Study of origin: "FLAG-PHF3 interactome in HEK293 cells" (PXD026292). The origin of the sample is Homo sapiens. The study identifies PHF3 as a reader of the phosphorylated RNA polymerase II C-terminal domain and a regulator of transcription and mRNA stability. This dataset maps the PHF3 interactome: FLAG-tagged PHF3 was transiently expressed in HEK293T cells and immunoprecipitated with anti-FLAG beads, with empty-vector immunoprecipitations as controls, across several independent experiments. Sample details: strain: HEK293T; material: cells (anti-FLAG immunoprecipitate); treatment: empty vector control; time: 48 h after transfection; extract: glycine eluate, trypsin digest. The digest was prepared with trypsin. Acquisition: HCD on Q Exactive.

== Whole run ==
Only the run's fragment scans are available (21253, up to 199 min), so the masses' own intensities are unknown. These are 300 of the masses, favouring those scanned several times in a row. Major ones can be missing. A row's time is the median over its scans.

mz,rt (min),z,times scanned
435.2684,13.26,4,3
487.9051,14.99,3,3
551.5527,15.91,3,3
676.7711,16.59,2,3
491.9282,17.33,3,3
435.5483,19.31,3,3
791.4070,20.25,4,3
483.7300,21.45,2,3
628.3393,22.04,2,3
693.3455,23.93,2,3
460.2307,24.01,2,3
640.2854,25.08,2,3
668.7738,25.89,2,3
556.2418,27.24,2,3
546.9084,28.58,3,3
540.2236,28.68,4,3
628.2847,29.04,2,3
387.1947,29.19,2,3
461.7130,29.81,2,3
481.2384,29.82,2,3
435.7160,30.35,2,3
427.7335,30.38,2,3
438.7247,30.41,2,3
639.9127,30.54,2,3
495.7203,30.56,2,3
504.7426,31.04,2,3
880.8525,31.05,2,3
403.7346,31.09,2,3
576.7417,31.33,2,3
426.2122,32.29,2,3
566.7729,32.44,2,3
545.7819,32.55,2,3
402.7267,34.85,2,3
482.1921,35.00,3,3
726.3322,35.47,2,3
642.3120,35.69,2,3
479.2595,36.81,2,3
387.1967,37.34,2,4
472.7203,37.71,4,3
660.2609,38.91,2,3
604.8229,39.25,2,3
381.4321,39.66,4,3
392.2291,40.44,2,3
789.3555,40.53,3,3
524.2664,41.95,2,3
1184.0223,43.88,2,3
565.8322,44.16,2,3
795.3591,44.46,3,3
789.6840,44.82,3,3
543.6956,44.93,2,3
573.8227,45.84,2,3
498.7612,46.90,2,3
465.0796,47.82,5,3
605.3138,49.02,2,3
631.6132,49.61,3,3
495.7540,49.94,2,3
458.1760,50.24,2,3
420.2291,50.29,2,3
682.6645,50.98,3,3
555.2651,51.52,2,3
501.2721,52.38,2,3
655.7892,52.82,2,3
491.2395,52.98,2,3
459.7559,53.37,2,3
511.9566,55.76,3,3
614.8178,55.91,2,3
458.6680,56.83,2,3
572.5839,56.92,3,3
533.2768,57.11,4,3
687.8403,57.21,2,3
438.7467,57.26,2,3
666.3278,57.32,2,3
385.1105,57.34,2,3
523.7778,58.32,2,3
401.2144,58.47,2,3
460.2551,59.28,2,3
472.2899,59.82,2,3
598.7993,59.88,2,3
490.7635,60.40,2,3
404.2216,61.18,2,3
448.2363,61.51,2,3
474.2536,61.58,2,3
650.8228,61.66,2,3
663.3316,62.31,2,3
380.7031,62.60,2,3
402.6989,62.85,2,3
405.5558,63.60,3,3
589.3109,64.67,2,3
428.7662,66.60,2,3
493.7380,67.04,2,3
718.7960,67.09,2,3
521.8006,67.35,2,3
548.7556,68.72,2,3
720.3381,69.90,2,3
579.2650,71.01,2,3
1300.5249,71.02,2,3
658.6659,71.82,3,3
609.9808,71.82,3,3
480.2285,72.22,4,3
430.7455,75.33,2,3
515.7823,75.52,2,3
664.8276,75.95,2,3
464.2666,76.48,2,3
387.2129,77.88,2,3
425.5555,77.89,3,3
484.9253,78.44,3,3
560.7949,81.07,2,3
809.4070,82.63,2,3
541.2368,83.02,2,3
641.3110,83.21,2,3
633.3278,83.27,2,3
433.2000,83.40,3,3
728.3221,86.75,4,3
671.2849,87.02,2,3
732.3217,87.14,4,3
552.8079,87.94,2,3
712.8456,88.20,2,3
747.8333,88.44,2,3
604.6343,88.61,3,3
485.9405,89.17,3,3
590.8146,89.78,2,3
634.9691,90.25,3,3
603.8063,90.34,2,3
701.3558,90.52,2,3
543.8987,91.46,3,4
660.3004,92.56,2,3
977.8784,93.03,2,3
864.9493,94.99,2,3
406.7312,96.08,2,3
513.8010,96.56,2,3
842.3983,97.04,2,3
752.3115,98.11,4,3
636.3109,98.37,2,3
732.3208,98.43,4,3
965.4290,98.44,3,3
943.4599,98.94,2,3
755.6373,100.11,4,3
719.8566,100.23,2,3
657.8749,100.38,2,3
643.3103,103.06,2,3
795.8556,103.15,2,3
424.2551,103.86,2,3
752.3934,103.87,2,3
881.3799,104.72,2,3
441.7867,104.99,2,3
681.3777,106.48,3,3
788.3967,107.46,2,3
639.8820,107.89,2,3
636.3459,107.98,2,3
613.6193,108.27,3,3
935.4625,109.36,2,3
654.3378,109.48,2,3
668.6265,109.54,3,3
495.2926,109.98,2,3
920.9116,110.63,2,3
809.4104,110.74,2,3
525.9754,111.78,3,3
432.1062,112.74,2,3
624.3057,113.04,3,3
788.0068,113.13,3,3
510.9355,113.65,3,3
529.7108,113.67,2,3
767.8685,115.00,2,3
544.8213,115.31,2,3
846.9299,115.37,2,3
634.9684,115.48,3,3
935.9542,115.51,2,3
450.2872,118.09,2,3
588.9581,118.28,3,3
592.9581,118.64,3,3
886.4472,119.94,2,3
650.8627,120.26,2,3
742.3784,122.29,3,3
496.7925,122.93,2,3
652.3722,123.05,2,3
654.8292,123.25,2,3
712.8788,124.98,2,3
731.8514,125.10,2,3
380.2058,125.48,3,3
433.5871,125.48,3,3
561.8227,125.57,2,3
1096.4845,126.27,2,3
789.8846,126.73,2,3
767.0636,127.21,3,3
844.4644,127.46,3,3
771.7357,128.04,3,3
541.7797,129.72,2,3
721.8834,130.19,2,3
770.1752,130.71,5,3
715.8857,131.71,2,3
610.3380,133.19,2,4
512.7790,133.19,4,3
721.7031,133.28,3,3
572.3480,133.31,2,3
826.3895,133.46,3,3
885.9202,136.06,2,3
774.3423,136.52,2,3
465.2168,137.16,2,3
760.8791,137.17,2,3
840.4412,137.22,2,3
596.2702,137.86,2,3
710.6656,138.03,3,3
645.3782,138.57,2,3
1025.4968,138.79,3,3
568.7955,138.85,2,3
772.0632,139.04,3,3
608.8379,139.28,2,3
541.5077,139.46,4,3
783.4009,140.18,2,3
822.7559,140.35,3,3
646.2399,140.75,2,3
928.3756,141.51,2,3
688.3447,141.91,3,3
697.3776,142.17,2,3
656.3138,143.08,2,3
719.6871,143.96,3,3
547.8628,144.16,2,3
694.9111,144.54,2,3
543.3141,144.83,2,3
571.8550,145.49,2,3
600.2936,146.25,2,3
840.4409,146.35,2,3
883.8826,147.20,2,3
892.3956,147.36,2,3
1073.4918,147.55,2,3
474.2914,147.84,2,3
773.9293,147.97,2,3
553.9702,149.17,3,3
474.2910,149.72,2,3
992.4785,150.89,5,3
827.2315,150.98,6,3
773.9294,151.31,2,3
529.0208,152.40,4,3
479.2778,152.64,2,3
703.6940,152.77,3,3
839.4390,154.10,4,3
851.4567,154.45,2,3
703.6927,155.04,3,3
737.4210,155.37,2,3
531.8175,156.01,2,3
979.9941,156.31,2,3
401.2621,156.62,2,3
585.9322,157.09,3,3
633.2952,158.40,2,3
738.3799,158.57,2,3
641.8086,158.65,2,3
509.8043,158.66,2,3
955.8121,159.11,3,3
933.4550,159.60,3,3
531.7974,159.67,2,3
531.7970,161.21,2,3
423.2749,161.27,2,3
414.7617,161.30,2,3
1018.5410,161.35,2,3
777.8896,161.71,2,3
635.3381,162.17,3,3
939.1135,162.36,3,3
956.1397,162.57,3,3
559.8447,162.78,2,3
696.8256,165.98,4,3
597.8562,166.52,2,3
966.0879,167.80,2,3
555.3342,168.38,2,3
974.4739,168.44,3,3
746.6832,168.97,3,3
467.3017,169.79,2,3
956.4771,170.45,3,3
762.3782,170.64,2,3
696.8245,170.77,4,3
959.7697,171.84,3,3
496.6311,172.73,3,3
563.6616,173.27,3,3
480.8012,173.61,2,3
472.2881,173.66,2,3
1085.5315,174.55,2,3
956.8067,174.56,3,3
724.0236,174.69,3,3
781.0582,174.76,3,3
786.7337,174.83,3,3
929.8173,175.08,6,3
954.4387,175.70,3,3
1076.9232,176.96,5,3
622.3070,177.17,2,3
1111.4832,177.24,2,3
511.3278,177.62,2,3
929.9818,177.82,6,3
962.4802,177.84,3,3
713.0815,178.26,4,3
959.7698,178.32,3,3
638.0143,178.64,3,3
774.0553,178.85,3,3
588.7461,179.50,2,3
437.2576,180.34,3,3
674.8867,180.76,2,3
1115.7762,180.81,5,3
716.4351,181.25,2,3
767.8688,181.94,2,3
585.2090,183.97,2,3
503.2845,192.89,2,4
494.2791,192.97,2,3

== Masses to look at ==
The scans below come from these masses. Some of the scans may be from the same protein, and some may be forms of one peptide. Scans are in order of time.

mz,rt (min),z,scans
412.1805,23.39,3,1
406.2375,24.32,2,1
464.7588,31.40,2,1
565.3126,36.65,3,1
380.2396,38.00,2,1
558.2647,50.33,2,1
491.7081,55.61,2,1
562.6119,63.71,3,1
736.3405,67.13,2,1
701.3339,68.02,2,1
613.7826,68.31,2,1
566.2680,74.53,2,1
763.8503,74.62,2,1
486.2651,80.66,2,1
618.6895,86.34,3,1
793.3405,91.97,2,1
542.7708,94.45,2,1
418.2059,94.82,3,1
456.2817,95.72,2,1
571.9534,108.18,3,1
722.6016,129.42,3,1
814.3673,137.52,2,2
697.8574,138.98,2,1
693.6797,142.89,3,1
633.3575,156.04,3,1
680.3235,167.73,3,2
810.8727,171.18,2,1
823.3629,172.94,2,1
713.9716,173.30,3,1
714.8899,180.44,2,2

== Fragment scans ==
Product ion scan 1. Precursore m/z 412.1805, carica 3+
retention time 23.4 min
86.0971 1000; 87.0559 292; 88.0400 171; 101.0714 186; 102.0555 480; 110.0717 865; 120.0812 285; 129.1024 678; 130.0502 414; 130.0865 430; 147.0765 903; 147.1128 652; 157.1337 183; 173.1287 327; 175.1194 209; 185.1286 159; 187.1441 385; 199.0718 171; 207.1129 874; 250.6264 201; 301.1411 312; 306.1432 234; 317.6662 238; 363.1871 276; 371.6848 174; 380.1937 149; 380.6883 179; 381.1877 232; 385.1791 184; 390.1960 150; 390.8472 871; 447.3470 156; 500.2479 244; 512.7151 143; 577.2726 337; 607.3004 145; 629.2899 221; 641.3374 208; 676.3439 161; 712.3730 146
Proposed peptide: M(+15.99)EDTLEHTDK
Confidence in the match: confident
Identified fragments: 86.0971 imm. L/I, 88.0400 imm. D, 102.0555 imm. E, 110.0717 imm. H, 129.1024 y1-18, 130.0865 y1-17, 147.1128 y1, 250.6264 y4(2+), 306.1432 y5-18(2+), 363.1871 y3, 380.1937 internal-LEH, 390.8472 precursor-64(3+), 500.2479 y4, 629.2899 y5

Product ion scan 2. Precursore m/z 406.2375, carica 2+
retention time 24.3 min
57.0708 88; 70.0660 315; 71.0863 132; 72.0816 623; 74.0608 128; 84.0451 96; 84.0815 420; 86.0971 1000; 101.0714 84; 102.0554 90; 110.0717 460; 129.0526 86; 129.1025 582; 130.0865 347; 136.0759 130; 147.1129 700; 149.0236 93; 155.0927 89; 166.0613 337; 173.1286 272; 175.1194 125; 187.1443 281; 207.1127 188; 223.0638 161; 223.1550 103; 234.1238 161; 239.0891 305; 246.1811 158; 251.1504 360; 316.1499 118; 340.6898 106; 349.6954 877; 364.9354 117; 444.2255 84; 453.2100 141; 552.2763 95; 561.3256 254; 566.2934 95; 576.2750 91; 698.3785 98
Proposed peptide: IHSDIVK
Confidence in the match: confident
Identified fragments: 72.0816 imm. V, 84.0815 imm. K-17, 86.0971 imm. L/I, 110.0717 imm. H, 129.1025 y1-18, 130.0865 y1-17, 147.1129 y1, 223.1550 a2, 246.1811 y2, 251.1504 b2, 316.1499 internal-SDI, 340.6898 y6-18(2+), 349.6954 y6(2+), 453.2100 b4, 561.3256 y5, 566.2934 b5, 698.3785 y6

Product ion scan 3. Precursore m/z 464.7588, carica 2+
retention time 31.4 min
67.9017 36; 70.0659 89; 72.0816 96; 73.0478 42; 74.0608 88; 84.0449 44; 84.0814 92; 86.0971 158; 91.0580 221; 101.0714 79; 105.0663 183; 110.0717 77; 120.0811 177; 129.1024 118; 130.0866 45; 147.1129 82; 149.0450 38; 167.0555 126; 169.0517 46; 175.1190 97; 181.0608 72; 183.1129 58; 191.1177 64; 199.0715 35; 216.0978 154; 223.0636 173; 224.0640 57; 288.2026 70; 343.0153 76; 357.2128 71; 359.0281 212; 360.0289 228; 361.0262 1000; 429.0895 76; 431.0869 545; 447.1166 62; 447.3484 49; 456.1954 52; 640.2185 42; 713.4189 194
Proposed peptide: SQPLVQEK
Confidence in the match: likely
Identified fragments: 70.0659 imm. P, 72.0816 imm. V, 84.0449 imm. E-18, 84.0814 imm. K-17, 86.0971 imm. L/I, 101.0714 imm. Q, 129.1024 y1-18, 130.0866 y1-17, 147.1129 y1, 199.0715 b2-17, 216.0978 b2, 357.2128 y6(2+), 713.4189 y6

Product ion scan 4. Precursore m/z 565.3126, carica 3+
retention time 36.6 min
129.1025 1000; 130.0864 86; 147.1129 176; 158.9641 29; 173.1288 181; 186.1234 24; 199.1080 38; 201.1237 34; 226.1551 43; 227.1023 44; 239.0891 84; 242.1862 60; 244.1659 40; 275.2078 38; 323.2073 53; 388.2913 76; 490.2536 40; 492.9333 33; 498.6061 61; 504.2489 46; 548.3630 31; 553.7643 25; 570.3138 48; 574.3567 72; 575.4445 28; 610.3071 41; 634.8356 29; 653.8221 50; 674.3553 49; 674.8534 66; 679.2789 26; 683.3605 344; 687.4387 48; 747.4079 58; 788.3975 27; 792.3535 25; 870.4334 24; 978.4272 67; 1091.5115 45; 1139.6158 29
Proposed peptide: SLKPESGGNHIADLKK
Confidence in the match: confident
Identified fragments: 129.1025 y1-18, 130.0864 y1-17, 147.1129 y1, 173.1288 a2, 199.1080 internal-PE-28, 201.1237 b2, 226.1551 internal-KP, 227.1023 internal-PE, 242.1862 internal-LK, 275.2078 y2, 388.2913 y3, 498.6061 y14(3+), 504.2489 b10(2+), 570.3138 y11(2+), 574.3567 y5, 634.8356 y12(2+), 653.8221 b13(2+), 674.3553 y13-18(2+), 674.8534 y13-17(2+), 683.3605 y13(2+), 687.4387 y6, 747.4079 y14(2+), 870.4334 b9, 1139.6158 y11

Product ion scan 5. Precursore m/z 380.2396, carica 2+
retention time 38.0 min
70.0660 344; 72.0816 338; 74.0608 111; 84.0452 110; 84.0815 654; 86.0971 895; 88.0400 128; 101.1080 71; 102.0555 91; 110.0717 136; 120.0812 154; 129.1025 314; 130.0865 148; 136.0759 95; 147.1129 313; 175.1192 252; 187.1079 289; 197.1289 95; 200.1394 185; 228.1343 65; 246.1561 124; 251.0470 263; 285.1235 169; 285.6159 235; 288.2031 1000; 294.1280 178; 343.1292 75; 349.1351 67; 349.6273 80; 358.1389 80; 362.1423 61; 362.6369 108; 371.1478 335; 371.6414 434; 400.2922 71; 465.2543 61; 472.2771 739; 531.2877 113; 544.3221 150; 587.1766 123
Proposed peptide: SISLALR
Confidence in the match: unlikely
Could also be: SLTGLIR, unlikely; SLGLTIR, unlikely; SLGLTLR, unlikely
Identified fragments, taking the likeliest candidate: 86.0971 imm. L/I, 175.1192 y1, 288.2031 y2, 472.2771 b5

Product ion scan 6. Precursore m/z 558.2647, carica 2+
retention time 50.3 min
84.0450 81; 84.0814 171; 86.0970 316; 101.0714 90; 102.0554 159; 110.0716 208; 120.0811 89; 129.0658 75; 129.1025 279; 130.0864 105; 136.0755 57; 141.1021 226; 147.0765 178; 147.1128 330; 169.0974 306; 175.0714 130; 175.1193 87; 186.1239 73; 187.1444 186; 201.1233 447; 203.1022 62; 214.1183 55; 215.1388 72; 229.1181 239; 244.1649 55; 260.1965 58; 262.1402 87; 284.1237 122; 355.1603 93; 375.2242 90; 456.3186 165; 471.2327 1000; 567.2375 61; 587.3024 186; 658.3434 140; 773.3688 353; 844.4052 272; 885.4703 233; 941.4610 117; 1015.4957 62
Proposed peptide: SSPADAPDIDK
Confidence in the match: confident
Identified fragments: 84.0814 imm. K-17, 86.0970 imm. L/I, 129.1025 y1-18, 130.0864 y1-17, 141.1021 internal-PA-28, 147.0765 a2, 147.1128 y1, 169.0974 internal-PA, 175.0714 b2, 201.1233 internal-DI-28, 229.1181 internal-DI, 262.1402 y2, 284.1237 internal-PAD, 355.1603 internal-PADA, 375.2242 y3, 471.2327 y9(2+), 567.2375 internal-PADAPD, 587.3024 y5, 658.3434 y6, 773.3688 y7, 844.4052 y8, 941.4610 y9

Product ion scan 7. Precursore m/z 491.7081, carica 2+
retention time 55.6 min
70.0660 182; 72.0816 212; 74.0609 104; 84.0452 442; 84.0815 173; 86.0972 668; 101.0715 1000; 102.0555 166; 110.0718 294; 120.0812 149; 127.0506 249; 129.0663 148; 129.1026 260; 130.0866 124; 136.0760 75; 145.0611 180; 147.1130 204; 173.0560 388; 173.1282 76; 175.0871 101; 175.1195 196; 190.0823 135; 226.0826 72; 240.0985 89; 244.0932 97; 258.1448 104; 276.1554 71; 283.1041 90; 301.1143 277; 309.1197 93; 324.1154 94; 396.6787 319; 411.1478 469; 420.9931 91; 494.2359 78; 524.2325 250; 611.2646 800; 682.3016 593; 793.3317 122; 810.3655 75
Proposed peptide: GDQASISC(+45.99)R
Confidence in the match: confident
Identified fragments: 84.0452 imm. Q-17, 86.0972 imm. L/I, 101.0715 imm. Q, 145.0611 a2, 173.0560 b2, 175.1195 y1, 244.0932 internal-DQ, 283.1041 b3-18, 301.1143 b3, 324.1154 y2, 396.6787 y7-18(2+), 411.1478 y3, 524.2325 y4, 611.2646 y5, 682.3016 y6, 793.3317 y7-17, 810.3655 y7

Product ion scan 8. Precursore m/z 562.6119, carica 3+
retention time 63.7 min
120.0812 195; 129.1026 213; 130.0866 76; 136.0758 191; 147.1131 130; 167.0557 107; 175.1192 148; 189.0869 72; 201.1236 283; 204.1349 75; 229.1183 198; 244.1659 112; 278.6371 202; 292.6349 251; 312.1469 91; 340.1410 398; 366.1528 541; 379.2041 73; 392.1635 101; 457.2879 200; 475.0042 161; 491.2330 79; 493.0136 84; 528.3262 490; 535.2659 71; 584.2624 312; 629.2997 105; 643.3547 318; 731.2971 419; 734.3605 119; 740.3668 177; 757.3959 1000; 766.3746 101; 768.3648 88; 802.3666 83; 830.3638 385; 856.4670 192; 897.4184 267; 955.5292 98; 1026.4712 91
Proposed peptide: HW(+15.99)PFM(+15.99)VVNDAGRPK
Confidence in the match: likely
Identified fragments: 120.0812 imm. F, 129.1026 y1-18, 130.0866 y1-17, 147.1131 y1, 244.1659 y2, 292.6349 b4(2+), 312.1469 a2, 340.1410 b2, 366.1528 b5(2+), 379.2041 y7(2+), 392.1635 internal-PFM(+15.99), 457.2879 y4, 491.2330 internal-PFM(+15.99)V, 528.3262 y5, 584.2624 b4, 643.3547 y6, 731.2971 b5, 740.3668 y7-17, 757.3959 y7, 766.3746 y13-17(2+), 802.3666 a6, 830.3638 b6, 856.4670 y8, 955.5292 y9

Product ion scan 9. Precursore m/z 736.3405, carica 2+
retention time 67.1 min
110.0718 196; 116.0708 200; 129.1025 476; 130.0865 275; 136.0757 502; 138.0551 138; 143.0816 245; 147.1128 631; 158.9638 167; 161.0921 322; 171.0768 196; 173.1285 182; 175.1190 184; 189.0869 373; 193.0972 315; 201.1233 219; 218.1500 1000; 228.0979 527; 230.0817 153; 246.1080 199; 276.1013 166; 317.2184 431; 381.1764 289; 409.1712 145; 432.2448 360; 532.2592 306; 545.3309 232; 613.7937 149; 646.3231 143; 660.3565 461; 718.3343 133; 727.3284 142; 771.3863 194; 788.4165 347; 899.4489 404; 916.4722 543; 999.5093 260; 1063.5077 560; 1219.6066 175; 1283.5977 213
Proposed peptide: STGYM(+15.99)QQDLDVAK
Confidence in the match: confident
Identified fragments: 129.1025 y1-18, 130.0865 y1-17, 136.0757 imm. Y, 147.1128 y1, 161.0921 a2, 171.0768 b2-18, 189.0869 b2, 201.1233 y2-17, 218.1500 y2, 228.0979 b3-18, 246.1080 b3, 276.1013 internal-M(+15.99)Q, 317.2184 y3, 381.1764 a4, 409.1712 b4, 432.2448 y4, 532.2592 y9(2+), 545.3309 y5, 613.7937 y10(2+), 660.3565 y6, 727.3284 precursor-18(2+), 771.3863 y7-17, 788.4165 y7, 899.4489 y8-17, 916.4722 y8, 999.5093 y9-64, 1063.5077 y9, 1283.5977 y11

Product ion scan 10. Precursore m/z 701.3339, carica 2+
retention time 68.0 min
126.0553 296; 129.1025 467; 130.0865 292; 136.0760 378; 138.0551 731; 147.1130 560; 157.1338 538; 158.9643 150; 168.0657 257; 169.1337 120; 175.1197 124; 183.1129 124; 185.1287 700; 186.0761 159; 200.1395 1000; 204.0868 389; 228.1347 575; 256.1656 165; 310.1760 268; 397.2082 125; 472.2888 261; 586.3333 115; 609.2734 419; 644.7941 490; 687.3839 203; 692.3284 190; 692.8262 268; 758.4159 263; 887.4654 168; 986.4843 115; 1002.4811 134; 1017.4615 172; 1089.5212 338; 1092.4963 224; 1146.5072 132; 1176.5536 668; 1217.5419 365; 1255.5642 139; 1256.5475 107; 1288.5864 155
Proposed peptide: IAAENELNQSYK with a sodium ion in place of a proton (+21.982 Da); the site is not settled
Confidence in the match: probable
Identified fragments: 129.1025 y1-18, 130.0865 y1-17, 136.0760 imm. Y, 147.1130 y1, 157.1338 a2, 185.1287 b2, 200.1395 internal-LN-28, 228.1347 internal-LN, 256.1656 b3, 310.1760 y2, 397.2082 y3, 609.2734 y10(2+), 644.7941 y11(2+), 692.3284 precursor-18(2+), 692.8262 precursor-17(2+), 1017.4615 y8, 1092.4963 b10, 1146.5072 y9, 1217.5419 y10, 1255.5642 b11, 1288.5864 y11

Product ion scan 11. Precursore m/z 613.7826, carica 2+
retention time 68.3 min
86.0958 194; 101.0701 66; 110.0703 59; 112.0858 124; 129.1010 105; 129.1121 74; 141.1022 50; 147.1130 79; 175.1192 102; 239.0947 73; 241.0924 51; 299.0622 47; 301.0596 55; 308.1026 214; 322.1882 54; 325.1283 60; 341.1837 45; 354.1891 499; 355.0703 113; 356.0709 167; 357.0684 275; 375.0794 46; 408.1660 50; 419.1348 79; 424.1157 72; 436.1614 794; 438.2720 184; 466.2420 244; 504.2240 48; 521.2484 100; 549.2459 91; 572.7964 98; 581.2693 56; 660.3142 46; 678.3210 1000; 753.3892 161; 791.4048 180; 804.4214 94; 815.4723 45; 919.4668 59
Proposed peptide: RC(+47.98)QLPDGSFR
Confidence in the match: probable
Identified fragments: 86.0958 imm. L/I, 101.0701 imm. Q, 112.0858 imm. R-17, 129.1121 a1, 175.1192 y1, 308.1026 b2, 322.1882 y2, 408.1660 a3, 419.1348 b3-17, 436.1614 b3, 466.2420 y4, 521.2484 a4, 549.2459 b4, 581.2693 y5, 660.3142 y6-18, 678.3210 y6, 791.4048 y7, 919.4668 y8

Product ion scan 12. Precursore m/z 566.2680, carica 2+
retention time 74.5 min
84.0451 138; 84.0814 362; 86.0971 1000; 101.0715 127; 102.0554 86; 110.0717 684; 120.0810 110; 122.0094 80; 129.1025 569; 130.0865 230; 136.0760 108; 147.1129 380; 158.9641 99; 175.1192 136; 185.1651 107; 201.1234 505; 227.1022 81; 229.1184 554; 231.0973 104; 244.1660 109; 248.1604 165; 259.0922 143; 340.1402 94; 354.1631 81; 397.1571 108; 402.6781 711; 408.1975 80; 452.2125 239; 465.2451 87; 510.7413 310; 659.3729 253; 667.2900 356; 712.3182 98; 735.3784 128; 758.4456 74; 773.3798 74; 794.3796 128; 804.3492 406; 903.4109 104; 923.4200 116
Proposed peptide: DLVHGNVC(+45.99)TK
Confidence in the match: confident
Identified fragments: 84.0814 imm. K-17, 86.0971 imm. L/I, 110.0717 imm. H, 129.1025 y1-18, 130.0865 y1-17, 147.1129 y1, 201.1234 a2, 229.1184 b2, 248.1604 y2, 397.1571 y3, 402.6781 y7(2+), 408.1975 internal-VHGN, 452.2125 y8(2+), 465.2451 b4, 667.2900 y6, 735.3784 b7, 804.3492 y7, 903.4109 y8

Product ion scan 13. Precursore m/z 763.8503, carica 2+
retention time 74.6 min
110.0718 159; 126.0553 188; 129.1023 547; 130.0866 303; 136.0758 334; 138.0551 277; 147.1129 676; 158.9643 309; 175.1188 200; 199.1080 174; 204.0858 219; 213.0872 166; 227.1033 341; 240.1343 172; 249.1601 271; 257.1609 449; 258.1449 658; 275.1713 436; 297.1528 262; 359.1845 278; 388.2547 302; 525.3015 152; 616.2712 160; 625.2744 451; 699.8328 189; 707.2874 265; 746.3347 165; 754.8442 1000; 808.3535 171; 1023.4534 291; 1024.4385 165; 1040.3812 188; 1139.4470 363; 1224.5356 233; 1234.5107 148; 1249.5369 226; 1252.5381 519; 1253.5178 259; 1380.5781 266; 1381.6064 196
Proposed peptide: ETENDDVTNVIQK plus a sodium ion in place of a proton (+21.982 Da), site not determined
Confidence in the match: possible
Identified fragments: 129.1023 y1-18, 130.0866 y1-17, 147.1129 y1, 213.0872 b2-18, 257.1609 y2-18, 258.1449 y2-17, 275.1713 y2, 388.2547 y3, 754.8442 precursor-18(2+), 1040.3812 b9, 1139.4470 b10, 1224.5356 a11, 1234.5107 b11-18, 1252.5381 b11, 1380.5781 b12

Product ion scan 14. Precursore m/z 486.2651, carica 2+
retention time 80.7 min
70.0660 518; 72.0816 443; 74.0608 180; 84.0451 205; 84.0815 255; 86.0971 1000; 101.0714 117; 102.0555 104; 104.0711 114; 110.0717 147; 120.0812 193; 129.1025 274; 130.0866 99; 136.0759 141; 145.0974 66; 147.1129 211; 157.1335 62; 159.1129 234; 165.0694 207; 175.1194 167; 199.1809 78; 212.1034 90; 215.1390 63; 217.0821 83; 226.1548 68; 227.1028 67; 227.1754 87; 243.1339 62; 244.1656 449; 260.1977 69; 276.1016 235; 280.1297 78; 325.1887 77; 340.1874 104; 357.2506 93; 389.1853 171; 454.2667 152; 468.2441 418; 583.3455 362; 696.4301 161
Proposed peptide: M(+15.99)QLPELPK
Confidence in the match: confident
Identified fragments: 70.0660 imm. P, 84.0451 imm. E-18, 84.0815 imm. K-17, 86.0971 imm. L/I, 101.0714 imm. Q, 102.0555 imm. E, 129.1025 y1-18, 130.0866 y1-17, 147.1129 y1, 212.1034 b2-64, 215.1390 internal-EL-28, 226.1548 y2-18, 227.1028 internal-PE, 243.1339 internal-EL, 244.1656 y2, 276.1016 b2, 325.1887 b3-64, 340.1874 internal-LPE, 357.2506 y3, 389.1853 b3, 454.2667 precursor-64(2+), 468.2441 internal-QLPE, 583.3455 y5, 696.4301 y6

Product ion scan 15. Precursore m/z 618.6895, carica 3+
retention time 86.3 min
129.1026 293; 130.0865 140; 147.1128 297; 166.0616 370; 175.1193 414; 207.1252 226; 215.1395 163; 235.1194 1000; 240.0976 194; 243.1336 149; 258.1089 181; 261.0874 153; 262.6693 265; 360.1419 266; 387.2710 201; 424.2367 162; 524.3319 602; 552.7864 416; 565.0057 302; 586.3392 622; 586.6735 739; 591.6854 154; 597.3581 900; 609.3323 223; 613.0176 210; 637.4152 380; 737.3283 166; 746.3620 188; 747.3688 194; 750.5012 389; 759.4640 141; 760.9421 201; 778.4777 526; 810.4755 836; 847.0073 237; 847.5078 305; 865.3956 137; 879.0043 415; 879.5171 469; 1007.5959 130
Proposed peptide: PHVRPIM(+15.99)QELLHIVR
Confidence in the match: confident
Identified fragments: 175.1193 y1, 207.1252 a2, 215.1395 internal-EL-28, 235.1194 b2, 240.0976 internal-QE-18, 243.1336 internal-EL, 258.1089 internal-QE, 262.6693 y4(2+), 387.2710 y3, 424.2367 b7(2+), 524.3319 y4, 552.7864 b9(2+), 586.3392 y14(3+), 586.6735 y14(3+)+i, 597.3581 precursor-64(3+), 609.3323 b10(2+), 613.0176 precursor-17(3+), 637.4152 y5, 750.5012 y6, 760.9421 y12(2+), 778.4777 y13-64(2+), 810.4755 y13(2+), 847.0073 y14-64(2+), 847.5078 y14-64(2+)+i, 879.0043 y14(2+), 1007.5959 y8

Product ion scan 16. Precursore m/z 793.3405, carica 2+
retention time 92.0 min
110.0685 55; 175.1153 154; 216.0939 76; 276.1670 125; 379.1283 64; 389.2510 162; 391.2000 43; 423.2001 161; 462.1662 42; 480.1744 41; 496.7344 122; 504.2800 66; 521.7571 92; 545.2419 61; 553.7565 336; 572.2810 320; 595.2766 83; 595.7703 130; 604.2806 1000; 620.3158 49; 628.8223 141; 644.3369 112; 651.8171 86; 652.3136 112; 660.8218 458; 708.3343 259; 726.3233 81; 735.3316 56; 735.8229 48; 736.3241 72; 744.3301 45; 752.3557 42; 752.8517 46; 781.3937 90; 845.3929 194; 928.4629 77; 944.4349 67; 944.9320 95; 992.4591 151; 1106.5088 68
Proposed peptide: NC(+47.98)LTNFHGM(+15.99)DLTR
Confidence in the match: probable
Identified fragments: 276.1670 y2, 379.1283 b3, 389.2510 y3, 391.2000 y7-64(2+), 423.2001 y7(2+), 462.1662 b4-18, 480.1744 b4, 496.7344 y8(2+), 504.2800 y4, 521.7571 y9-64(2+), 545.2419 y9-17(2+), 553.7565 y9(2+), 572.2810 y10-64(2+), 595.2766 y10-18(2+), 595.7703 y10-17(2+), 604.2806 y10(2+), 628.8223 y11-64(2+), 644.3369 y6-64, 651.8171 y11-18(2+), 652.3136 y11-17(2+), 660.8218 y11(2+), 708.3343 y6, 736.3241 y12(2+), 781.3937 y7-64, 845.3929 y7, 928.4629 y8-64, 992.4591 y8, 1106.5088 y9

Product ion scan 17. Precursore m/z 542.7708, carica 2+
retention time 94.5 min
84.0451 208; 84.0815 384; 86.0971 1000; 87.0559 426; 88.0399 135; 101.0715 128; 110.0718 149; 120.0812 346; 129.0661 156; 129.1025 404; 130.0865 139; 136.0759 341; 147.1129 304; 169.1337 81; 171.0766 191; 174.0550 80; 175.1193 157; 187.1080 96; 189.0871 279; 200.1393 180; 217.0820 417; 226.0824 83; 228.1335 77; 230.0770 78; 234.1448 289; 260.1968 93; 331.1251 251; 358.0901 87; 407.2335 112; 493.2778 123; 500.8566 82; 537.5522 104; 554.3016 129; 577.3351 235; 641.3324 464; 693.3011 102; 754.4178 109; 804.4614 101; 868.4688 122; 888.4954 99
Proposed peptide: TDNISFM(+15.99)LK
Confidence in the match: confident
Identified fragments: 84.0815 imm. K-17, 86.0971 imm. L/I, 87.0559 imm. N, 88.0399 imm. D, 120.0812 imm. F, 129.1025 y1-18, 130.0865 y1-17, 147.1129 y1, 189.0871 a2, 200.1393 internal-NI-28, 217.0820 b2, 228.1335 internal-NI, 230.0770 internal-DN, 260.1968 y2, 331.1251 b3, 407.2335 y3, 554.3016 y4, 577.3351 y5-64, 641.3324 y5, 754.4178 y6, 804.4614 y7-64, 868.4688 y7

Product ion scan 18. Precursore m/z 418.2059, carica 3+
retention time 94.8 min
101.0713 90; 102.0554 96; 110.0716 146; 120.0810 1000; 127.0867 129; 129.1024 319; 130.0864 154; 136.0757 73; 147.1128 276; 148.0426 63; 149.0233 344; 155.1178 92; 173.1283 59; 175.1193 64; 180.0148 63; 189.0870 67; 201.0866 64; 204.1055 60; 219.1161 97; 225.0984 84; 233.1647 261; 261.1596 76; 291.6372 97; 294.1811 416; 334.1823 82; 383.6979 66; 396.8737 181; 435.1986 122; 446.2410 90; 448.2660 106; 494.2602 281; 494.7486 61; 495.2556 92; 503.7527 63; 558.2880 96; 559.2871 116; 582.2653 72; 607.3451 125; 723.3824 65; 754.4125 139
Proposed peptide: M(+15.99)VN(+0.98)HFIAEFK
Confidence in the match: confident
Identified fragments: 102.0554 imm. E, 110.0716 imm. H, 120.0810 imm. F, 129.1024 y1-18, 130.0864 y1-17, 147.1128 y1, 201.0866 internal-AE, 219.1161 a2, 233.1647 internal-FI-28, 261.1596 internal-FI, 294.1811 y2, 396.8737 precursor-64(3+), 435.1986 b4-64, 446.2410 y7(2+), 494.2602 y4, 494.7486 y8-18(2+), 503.7527 y8(2+), 582.2653 b5-64, 607.3451 y5, 754.4125 y6

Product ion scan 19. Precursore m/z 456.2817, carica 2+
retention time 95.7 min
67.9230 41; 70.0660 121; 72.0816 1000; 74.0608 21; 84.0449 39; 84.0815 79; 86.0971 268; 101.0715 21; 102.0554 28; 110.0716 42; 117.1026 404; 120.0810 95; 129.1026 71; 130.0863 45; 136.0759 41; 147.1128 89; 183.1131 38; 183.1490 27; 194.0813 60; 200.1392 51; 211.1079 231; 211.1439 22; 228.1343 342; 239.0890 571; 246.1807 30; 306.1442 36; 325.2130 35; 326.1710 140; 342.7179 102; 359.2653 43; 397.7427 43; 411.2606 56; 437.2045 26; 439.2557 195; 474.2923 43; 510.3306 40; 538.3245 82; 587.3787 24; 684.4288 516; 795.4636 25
Proposed peptide: NIPIP(+15.99)TLK
Confidence in the match: likely
Identified fragments: 70.0660 imm. P, 74.0608 imm. T, 84.0815 imm. K-17, 86.0971 imm. L/I, 129.1026 y1-18, 130.0863 y1-17, 147.1128 y1, 200.1392 a2, 211.1079 b2-17, 228.1343 b2, 342.7179 y6(2+), 474.2923 y4, 538.3245 internal-PIP(+15.99)TL, 587.3787 y5, 684.4288 y6

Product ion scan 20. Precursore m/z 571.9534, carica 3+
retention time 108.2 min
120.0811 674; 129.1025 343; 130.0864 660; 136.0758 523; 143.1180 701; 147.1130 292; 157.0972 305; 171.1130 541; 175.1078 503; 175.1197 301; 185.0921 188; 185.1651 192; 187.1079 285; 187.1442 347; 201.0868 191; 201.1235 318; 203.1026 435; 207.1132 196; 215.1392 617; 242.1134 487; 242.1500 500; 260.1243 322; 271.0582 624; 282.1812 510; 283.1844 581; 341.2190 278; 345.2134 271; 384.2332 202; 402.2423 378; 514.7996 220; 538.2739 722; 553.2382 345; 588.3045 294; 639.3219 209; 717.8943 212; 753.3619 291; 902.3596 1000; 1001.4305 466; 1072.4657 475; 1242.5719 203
Proposed peptide: TTGLVGLAVC(+45.99)NTPHER
Confidence in the match: confident
Identified fragments: 175.1078 a2, 175.1197 y1, 185.0921 b2-18, 203.1026 b2, 242.1134 b3-18, 242.1500 internal-GLA, 260.1243 b3, 341.2190 internal-VGLA, 538.2739 y4, 639.3219 y5, 753.3619 y6, 902.3596 y7, 1001.4305 y8, 1072.4657 y9, 1242.5719 y11

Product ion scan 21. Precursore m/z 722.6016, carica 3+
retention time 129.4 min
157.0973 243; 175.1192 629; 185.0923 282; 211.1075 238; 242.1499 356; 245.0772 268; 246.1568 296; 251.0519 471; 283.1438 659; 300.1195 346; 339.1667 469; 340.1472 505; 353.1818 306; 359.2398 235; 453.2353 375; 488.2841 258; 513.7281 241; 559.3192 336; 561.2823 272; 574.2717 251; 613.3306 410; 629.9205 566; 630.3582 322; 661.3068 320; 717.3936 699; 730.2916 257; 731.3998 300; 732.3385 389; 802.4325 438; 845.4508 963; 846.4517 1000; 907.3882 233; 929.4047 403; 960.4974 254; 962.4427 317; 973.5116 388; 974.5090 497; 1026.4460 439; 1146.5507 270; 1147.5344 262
Proposed peptide: EC(+45.99)PSDEC(+45.99)GAGVFM(+15.99)ASHFDR
Confidence in the match: probable
Identified fragments: 175.1192 y1, 251.0519 a2, 513.7281 y8(2+), 574.2717 y4, 629.9205 y17(3+), 661.3068 y5, 730.2916 y13(2+), 732.3385 y6, 962.4427 y8-64, 1026.4460 y8

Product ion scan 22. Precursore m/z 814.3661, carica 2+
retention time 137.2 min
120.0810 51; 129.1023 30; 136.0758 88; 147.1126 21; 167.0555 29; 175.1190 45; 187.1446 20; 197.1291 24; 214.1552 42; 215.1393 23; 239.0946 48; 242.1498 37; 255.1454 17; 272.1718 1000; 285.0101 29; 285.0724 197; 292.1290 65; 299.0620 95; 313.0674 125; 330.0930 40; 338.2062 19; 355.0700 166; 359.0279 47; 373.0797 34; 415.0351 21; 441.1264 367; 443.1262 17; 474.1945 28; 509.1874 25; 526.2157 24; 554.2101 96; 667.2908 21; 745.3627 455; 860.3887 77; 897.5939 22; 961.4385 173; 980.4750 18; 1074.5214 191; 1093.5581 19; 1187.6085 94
Proposed peptide: C(+45.99)YQILTDPNFDPR
Confidence in the match: confident
Identified fragments: 120.0810 imm. F, 136.0758 imm. Y, 175.1190 y1, 187.1446 internal-LT-28, 197.1291 internal-LT-18, 214.1552 internal-QI-28, 215.1393 internal-LT, 242.1498 internal-QI, 255.1454 y2-17, 272.1718 y2, 285.0724 a2, 292.1290 internal-YQ, 313.0674 b2, 441.1264 b3, 474.1945 internal-DPNF, 526.2157 a4, 554.2101 b4, 667.2908 b5, 745.3627 y6, 860.3887 y7, 961.4385 y8, 1074.5214 y9, 1187.6085 y10

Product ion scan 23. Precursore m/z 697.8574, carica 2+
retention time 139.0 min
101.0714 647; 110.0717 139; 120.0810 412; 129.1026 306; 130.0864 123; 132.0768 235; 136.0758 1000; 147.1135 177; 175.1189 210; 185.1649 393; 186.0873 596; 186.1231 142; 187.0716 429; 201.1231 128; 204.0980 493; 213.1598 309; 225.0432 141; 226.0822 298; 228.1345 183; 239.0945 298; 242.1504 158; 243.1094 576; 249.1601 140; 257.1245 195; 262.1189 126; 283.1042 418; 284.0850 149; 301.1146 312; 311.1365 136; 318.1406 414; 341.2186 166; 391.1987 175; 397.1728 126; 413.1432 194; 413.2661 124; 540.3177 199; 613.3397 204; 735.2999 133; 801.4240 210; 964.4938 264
Proposed peptide: VLQQAFNYLNQG
Confidence in the match: confident
Identified fragments: 101.0714 imm. Q, 120.0810 imm. F, 136.0758 imm. Y, 185.1649 a2, 186.0873 y2-18, 187.0716 y2-17, 204.0980 y2, 213.1598 b2, 228.1345 internal-LN, 242.1504 internal-LQ, 243.1094 internal-NQ, 257.1245 internal-QQ, 262.1189 internal-FN, 301.1146 y3-17, 318.1406 y3, 341.2186 b3, 391.1987 internal-NYL, 540.3177 b5, 801.4240 b7, 964.4938 b8

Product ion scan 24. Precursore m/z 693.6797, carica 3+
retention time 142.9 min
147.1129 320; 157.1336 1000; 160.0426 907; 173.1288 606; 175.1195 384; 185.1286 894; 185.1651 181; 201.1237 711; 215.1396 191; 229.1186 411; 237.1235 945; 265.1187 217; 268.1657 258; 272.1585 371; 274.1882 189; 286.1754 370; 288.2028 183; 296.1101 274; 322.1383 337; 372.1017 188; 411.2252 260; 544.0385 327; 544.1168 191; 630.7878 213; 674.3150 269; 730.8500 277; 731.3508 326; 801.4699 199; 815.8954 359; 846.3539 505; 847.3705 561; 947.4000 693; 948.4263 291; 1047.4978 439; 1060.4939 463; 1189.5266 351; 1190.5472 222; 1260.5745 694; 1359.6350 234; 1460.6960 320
Proposed peptide: LATYGITVAELTGDHQLC(+45.99)K
Confidence in the match: confident
Identified fragments: 147.1129 y1, 157.1336 a2, 173.1288 internal-TV-28, 185.1286 b2, 201.1237 internal-TV, 215.1396 internal-IT, 237.1235 internal-TY-28, 265.1187 internal-TY, 268.1657 b3-18, 272.1585 internal-GIT, 286.1754 b3, 296.1101 y2, 322.1383 internal-TYG, 630.7878 y11(2+), 674.3150 y5, 730.8500 y13(2+), 731.3508 y13(2+)+i, 815.8954 y15(2+), 846.3539 y7, 947.4000 y8, 1060.4939 y9, 1189.5266 y10, 1260.5745 y11, 1359.6350 y12, 1460.6960 y13

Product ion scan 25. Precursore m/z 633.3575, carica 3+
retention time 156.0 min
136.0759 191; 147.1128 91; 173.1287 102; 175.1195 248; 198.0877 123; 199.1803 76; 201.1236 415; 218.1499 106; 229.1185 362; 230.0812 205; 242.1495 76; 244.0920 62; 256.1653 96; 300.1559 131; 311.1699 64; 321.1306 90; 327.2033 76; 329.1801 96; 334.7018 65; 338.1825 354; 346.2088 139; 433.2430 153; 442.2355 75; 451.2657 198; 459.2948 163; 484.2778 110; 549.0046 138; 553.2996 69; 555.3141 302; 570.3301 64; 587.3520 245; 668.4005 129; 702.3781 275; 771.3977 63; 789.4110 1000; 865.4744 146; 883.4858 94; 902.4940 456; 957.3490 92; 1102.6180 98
Proposed peptide: VEAALALQSLISN(+0.98)QIQAK
Confidence in the match: confident
Identified fragments: 147.1128 y1, 201.1236 a2, 218.1499 y2, 229.1185 b2, 242.1495 internal-LQ, 244.0920 internal-N(+0.98)Q, 256.1653 internal-AAL, 300.1559 b3, 327.2033 internal-AALA, 329.1801 y3-17, 346.2088 y3, 459.2948 y4, 484.2778 b5, 555.3141 b6, 570.3301 y5-17, 587.3520 y5, 668.4005 b7, 702.3781 y6, 771.3977 y7-18, 789.4110 y7, 865.4744 b9-18, 883.4858 b9, 902.4940 y8, 1102.6180 y10

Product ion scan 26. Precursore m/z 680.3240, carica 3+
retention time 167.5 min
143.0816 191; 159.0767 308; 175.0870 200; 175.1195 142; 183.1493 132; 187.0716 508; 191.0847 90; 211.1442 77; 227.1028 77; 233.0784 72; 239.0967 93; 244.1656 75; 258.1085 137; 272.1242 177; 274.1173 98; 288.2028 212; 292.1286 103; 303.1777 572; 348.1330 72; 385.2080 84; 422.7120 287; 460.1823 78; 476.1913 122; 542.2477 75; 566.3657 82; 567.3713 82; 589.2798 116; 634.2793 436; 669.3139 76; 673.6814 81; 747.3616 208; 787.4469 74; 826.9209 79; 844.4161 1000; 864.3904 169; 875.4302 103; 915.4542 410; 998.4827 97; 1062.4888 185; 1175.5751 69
Proposed peptide: DAAW(+15.99)YQLLM(+15.99)APLSEDQR
Confidence in the match: probable
Identified fragments: 143.0816 internal-AA, 159.0767 a2, 175.1195 y1, 183.1493 internal-PL-28, 187.0716 b2, 211.1442 internal-PL, 258.1085 b3, 274.1173 internal-AW(+15.99), 292.1286 internal-YQ, 303.1777 y2, 422.7120 y7(2+), 460.1823 b4, 542.2477 internal-PLSED, 634.2793 y5, 747.3616 y6, 844.4161 y7, 864.3904 b7, 915.4542 y8, 1062.4888 y9, 1175.5751 y10

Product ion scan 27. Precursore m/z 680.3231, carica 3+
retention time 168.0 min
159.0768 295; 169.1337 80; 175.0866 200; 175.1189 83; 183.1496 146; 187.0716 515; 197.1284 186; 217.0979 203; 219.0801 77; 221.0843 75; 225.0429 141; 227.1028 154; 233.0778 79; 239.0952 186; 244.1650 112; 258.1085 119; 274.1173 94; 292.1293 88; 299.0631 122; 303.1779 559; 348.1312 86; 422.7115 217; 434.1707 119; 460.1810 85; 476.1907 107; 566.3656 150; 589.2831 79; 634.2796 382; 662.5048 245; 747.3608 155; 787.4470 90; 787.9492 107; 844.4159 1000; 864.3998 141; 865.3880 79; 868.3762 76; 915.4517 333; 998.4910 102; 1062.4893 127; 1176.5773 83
Same precursor as scan 26. Shared peaks include scan 26's y1, y2, y5, y6, y7, y7(2+), y8 and y9.
Proposed peptide: DAAW(+15.99)YQLLM(+15.99)APLSEDQR
Confidence in the match: probable
Identified fragments: 159.0768 a2, 175.1189 y1, 187.0716 b2, 219.0801 internal-M(+15.99)A, 258.1085 b3, 274.1173 internal-AW(+15.99), 292.1293 internal-YQ, 303.1779 y2, 422.7115 y7(2+), 460.1810 b4, 634.2796 y5, 747.3608 y6, 844.4159 y7, 915.4517 y8, 998.4910 y9-64, 1062.4893 y9

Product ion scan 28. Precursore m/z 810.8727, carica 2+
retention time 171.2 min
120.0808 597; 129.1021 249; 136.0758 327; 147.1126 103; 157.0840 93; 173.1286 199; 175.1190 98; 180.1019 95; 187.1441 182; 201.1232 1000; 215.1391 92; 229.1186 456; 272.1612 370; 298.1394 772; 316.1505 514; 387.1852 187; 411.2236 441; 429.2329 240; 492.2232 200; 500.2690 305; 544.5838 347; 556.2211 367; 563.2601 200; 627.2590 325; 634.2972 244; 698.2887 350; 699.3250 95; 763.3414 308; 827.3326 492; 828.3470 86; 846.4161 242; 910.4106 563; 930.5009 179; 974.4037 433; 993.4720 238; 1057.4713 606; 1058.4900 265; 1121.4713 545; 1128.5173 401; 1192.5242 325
Proposed peptide: DISLAFFEAASM(+15.99)M(+15.99)R
Confidence in the match: confident
Identified fragments: 120.0808 imm. F, 175.1190 y1, 201.1232 a2, 229.1186 b2, 272.1612 internal-SLA, 298.1394 b3-18, 316.1505 b3, 411.2236 b4-18, 429.2329 b4, 492.2232 y4-64, 500.2690 b5, 556.2211 y4, 563.2601 y5-64, 627.2590 y5, 634.2972 y6-64, 698.2887 y6, 763.3414 y7-64, 827.3326 y7, 910.4106 y8-64, 974.4037 y8, 1057.4713 y9-64, 1121.4713 y9, 1128.5173 y10-64, 1192.5242 y10

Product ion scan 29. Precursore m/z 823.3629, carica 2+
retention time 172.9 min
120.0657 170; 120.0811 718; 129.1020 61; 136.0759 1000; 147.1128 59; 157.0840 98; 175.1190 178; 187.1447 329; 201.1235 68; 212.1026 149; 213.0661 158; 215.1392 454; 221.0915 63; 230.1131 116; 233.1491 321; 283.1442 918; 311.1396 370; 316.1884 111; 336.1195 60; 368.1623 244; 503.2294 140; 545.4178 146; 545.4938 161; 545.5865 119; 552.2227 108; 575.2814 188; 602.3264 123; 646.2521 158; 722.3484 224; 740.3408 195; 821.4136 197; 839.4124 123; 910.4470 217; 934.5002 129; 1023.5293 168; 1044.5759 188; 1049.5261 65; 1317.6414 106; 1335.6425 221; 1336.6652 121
Proposed peptide: no reliable match

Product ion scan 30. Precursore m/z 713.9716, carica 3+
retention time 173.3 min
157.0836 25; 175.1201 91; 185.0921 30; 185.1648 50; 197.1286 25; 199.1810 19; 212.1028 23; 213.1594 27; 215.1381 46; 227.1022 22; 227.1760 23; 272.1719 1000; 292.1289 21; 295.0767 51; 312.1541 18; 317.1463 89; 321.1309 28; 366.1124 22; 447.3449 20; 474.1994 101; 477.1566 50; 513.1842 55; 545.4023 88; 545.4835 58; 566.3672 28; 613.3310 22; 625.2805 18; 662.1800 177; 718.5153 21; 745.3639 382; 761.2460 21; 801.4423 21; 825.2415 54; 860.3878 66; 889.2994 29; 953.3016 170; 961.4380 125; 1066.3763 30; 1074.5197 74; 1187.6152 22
Against scan 22, this peptide measures about 512.18 Da heavier. Recurring here: that scan's y1, y2, y6, y7, y8, y9 and y10. Shifted by that mass: that scan's b2 to 825.2415 (b6 here), b3 to 953.3016 (b7 here), b4 to 1066.3763 (b8 here).
Proposed peptide: M(+15.99)M(+15.99)AFC(+45.99)YQILTDPNFDPR
Confidence in the match: confident
Identified fragments: 175.1201 y1, 197.1286 internal-LT-18, 199.1810 internal-IL-28, 212.1028 internal-PN, 215.1381 internal-LT, 227.1760 internal-IL, 272.1719 y2, 292.1289 internal-YQ, 295.0767 b2, 366.1124 b3, 474.1994 internal-DPNF, 513.1842 b4, 662.1800 b5, 745.3639 y6, 761.2460 b6-64, 825.2415 b6, 860.3878 y7, 889.2994 b7-64, 953.3016 b7, 961.4380 y8, 1066.3763 b8, 1074.5197 y9, 1187.6152 y10

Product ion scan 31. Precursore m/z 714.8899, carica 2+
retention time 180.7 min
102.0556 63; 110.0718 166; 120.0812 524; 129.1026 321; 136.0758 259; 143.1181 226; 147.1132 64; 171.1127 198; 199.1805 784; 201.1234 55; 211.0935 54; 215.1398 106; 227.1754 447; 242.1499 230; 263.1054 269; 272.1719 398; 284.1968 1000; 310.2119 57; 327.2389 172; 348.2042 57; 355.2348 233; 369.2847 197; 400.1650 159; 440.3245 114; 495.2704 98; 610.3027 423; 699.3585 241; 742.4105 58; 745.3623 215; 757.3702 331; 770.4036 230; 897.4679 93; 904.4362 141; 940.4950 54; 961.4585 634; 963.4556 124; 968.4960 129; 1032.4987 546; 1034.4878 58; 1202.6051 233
Proposed peptide: LLGLAGFFPLHPM(+15.99)
Confidence in the match: probable
Could also be: LLGLAGFFPLHP(+15.99)M, unlikely
Identified fragments, taking the likeliest candidate: 102.0556 y1-64, 110.0718 imm. H, 120.0812 imm. F, 143.1181 internal-LG-28, 171.1127 internal-LG, 199.1805 a2, 227.1754 b2, 242.1499 internal-GLA, 263.1054 y2, 284.1968 b3, 348.2042 internal-PLH, 355.2348 internal-LGLA, 400.1650 y3, 495.2704 internal-FPLH, 610.3027 y5, 757.3702 y6, 897.4679 y8-64, 904.4362 y7, 961.4585 y8, 968.4960 y9-64, 1032.4987 y9, 1202.6051 y11

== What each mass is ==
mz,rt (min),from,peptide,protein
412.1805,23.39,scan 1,M(+15.99)EDTLEHTDK,AKAP12
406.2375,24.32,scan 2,IHSDIVK,PYGL
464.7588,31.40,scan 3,SQPLVQEK (uncertain),"WASHC2A (or a close relative), if the peptide is right"
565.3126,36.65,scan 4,SLKPESGGNHIADLKK,JAK1
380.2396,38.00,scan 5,SISLALR (only a guess),-
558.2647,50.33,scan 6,SSPADAPDIDK,TTC28
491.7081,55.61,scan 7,GDQASISC(+45.99)R,-
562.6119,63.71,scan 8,HW(+15.99)PFM(+15.99)VVNDAGRPK (uncertain),"HSPA8, if the peptide is right"
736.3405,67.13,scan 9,STGYM(+15.99)QQDLDVAK,TTC28
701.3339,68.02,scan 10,IAAENELNQSYK + a sodium ion in place of a proton (+21.982 Da) (site open),IPO8
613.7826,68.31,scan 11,RC(+47.98)QLPDGSFR,SNRNP200
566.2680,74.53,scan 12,DLVHGNVC(+45.99)TK,JAK1
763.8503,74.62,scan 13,ETENDDVTNVIQK with a sodium ion in place of a proton (+21.982 Da); the site is not settled (only a guess),"IPO8, if the peptide is right"
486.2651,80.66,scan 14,M(+15.99)QLPELPK,JAK1
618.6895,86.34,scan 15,PHVRPIM(+15.99)QELLHIVR,IPO8
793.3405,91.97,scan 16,NC(+47.98)LTNFHGM(+15.99)DLTR,RPS3A
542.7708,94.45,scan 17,TDNISFM(+15.99)LK,JAK1
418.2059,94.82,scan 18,M(+15.99)VN(+0.98)HFIAEFK,HSPA8
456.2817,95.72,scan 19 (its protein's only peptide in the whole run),NIPIP(+15.99)TLK (uncertain),"TMOD3 (or a close relative), if the peptide is right (rests on one peptide)"
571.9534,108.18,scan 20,TTGLVGLAVC(+45.99)NTPHER,NDUFA5
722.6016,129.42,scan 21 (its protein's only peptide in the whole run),EC(+45.99)PSDEC(+45.99)GAGVFM(+15.99)ASHFDR,RPS27A (rests on one peptide)
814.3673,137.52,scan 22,C(+45.99)YQILTDPNFDPR,IPO8
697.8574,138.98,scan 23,VLQQAFNYLNQG,IPO8
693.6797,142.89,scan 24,LATYGITVAELTGDHQLC(+45.99)K,SNRNP200
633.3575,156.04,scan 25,VEAALALQSLISN(+0.98)QIQAK,IPO8
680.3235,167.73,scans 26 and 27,DAAW(+15.99)YQLLM(+15.99)APLSEDQR,IPO8
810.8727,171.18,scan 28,DISLAFFEAASM(+15.99)M(+15.99)R,JAK1
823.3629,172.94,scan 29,no label,-
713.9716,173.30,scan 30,M(+15.99)M(+15.99)AFC(+45.99)YQILTDPNFDPR,IPO8
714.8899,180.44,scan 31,LLGLAGFFPLHPM(+15.99) (site uncertain),MRPS16

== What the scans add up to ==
- Scans 4, 12, 14, 17 and 28: 5 peptides of Tyrosine-protein kinase JAK1 (JAK1, P23458). These scans cover residues 206-213, 533-541, 630-643, 709-718 and 909-924 of its 1154 residues.
- Scans 6 and 9: 2 peptides of Tetratricopeptide repeat protein 28 (TTC28, Q96AY4). These scans cover residues 253-265 and 2334-2344 of its 2481 residues.
- Scans 10, 15, 22, 23, 25, 26, 27 and 30: 7 peptides of Importin-8 (IPO8, O15397). These scans cover residues 20-31, 322-333, 412-428, 516-533, 538-552 and 972-988 of its 1037 residues. Scan 13 may belong here too.
- Scans 11 and 24: 2 peptides of U5 small nuclear ribonucleoprotein 200 kDa helicase (SNRNP200, O75643). These scans cover residues 427-436 and 559-577 of its 2136 residues.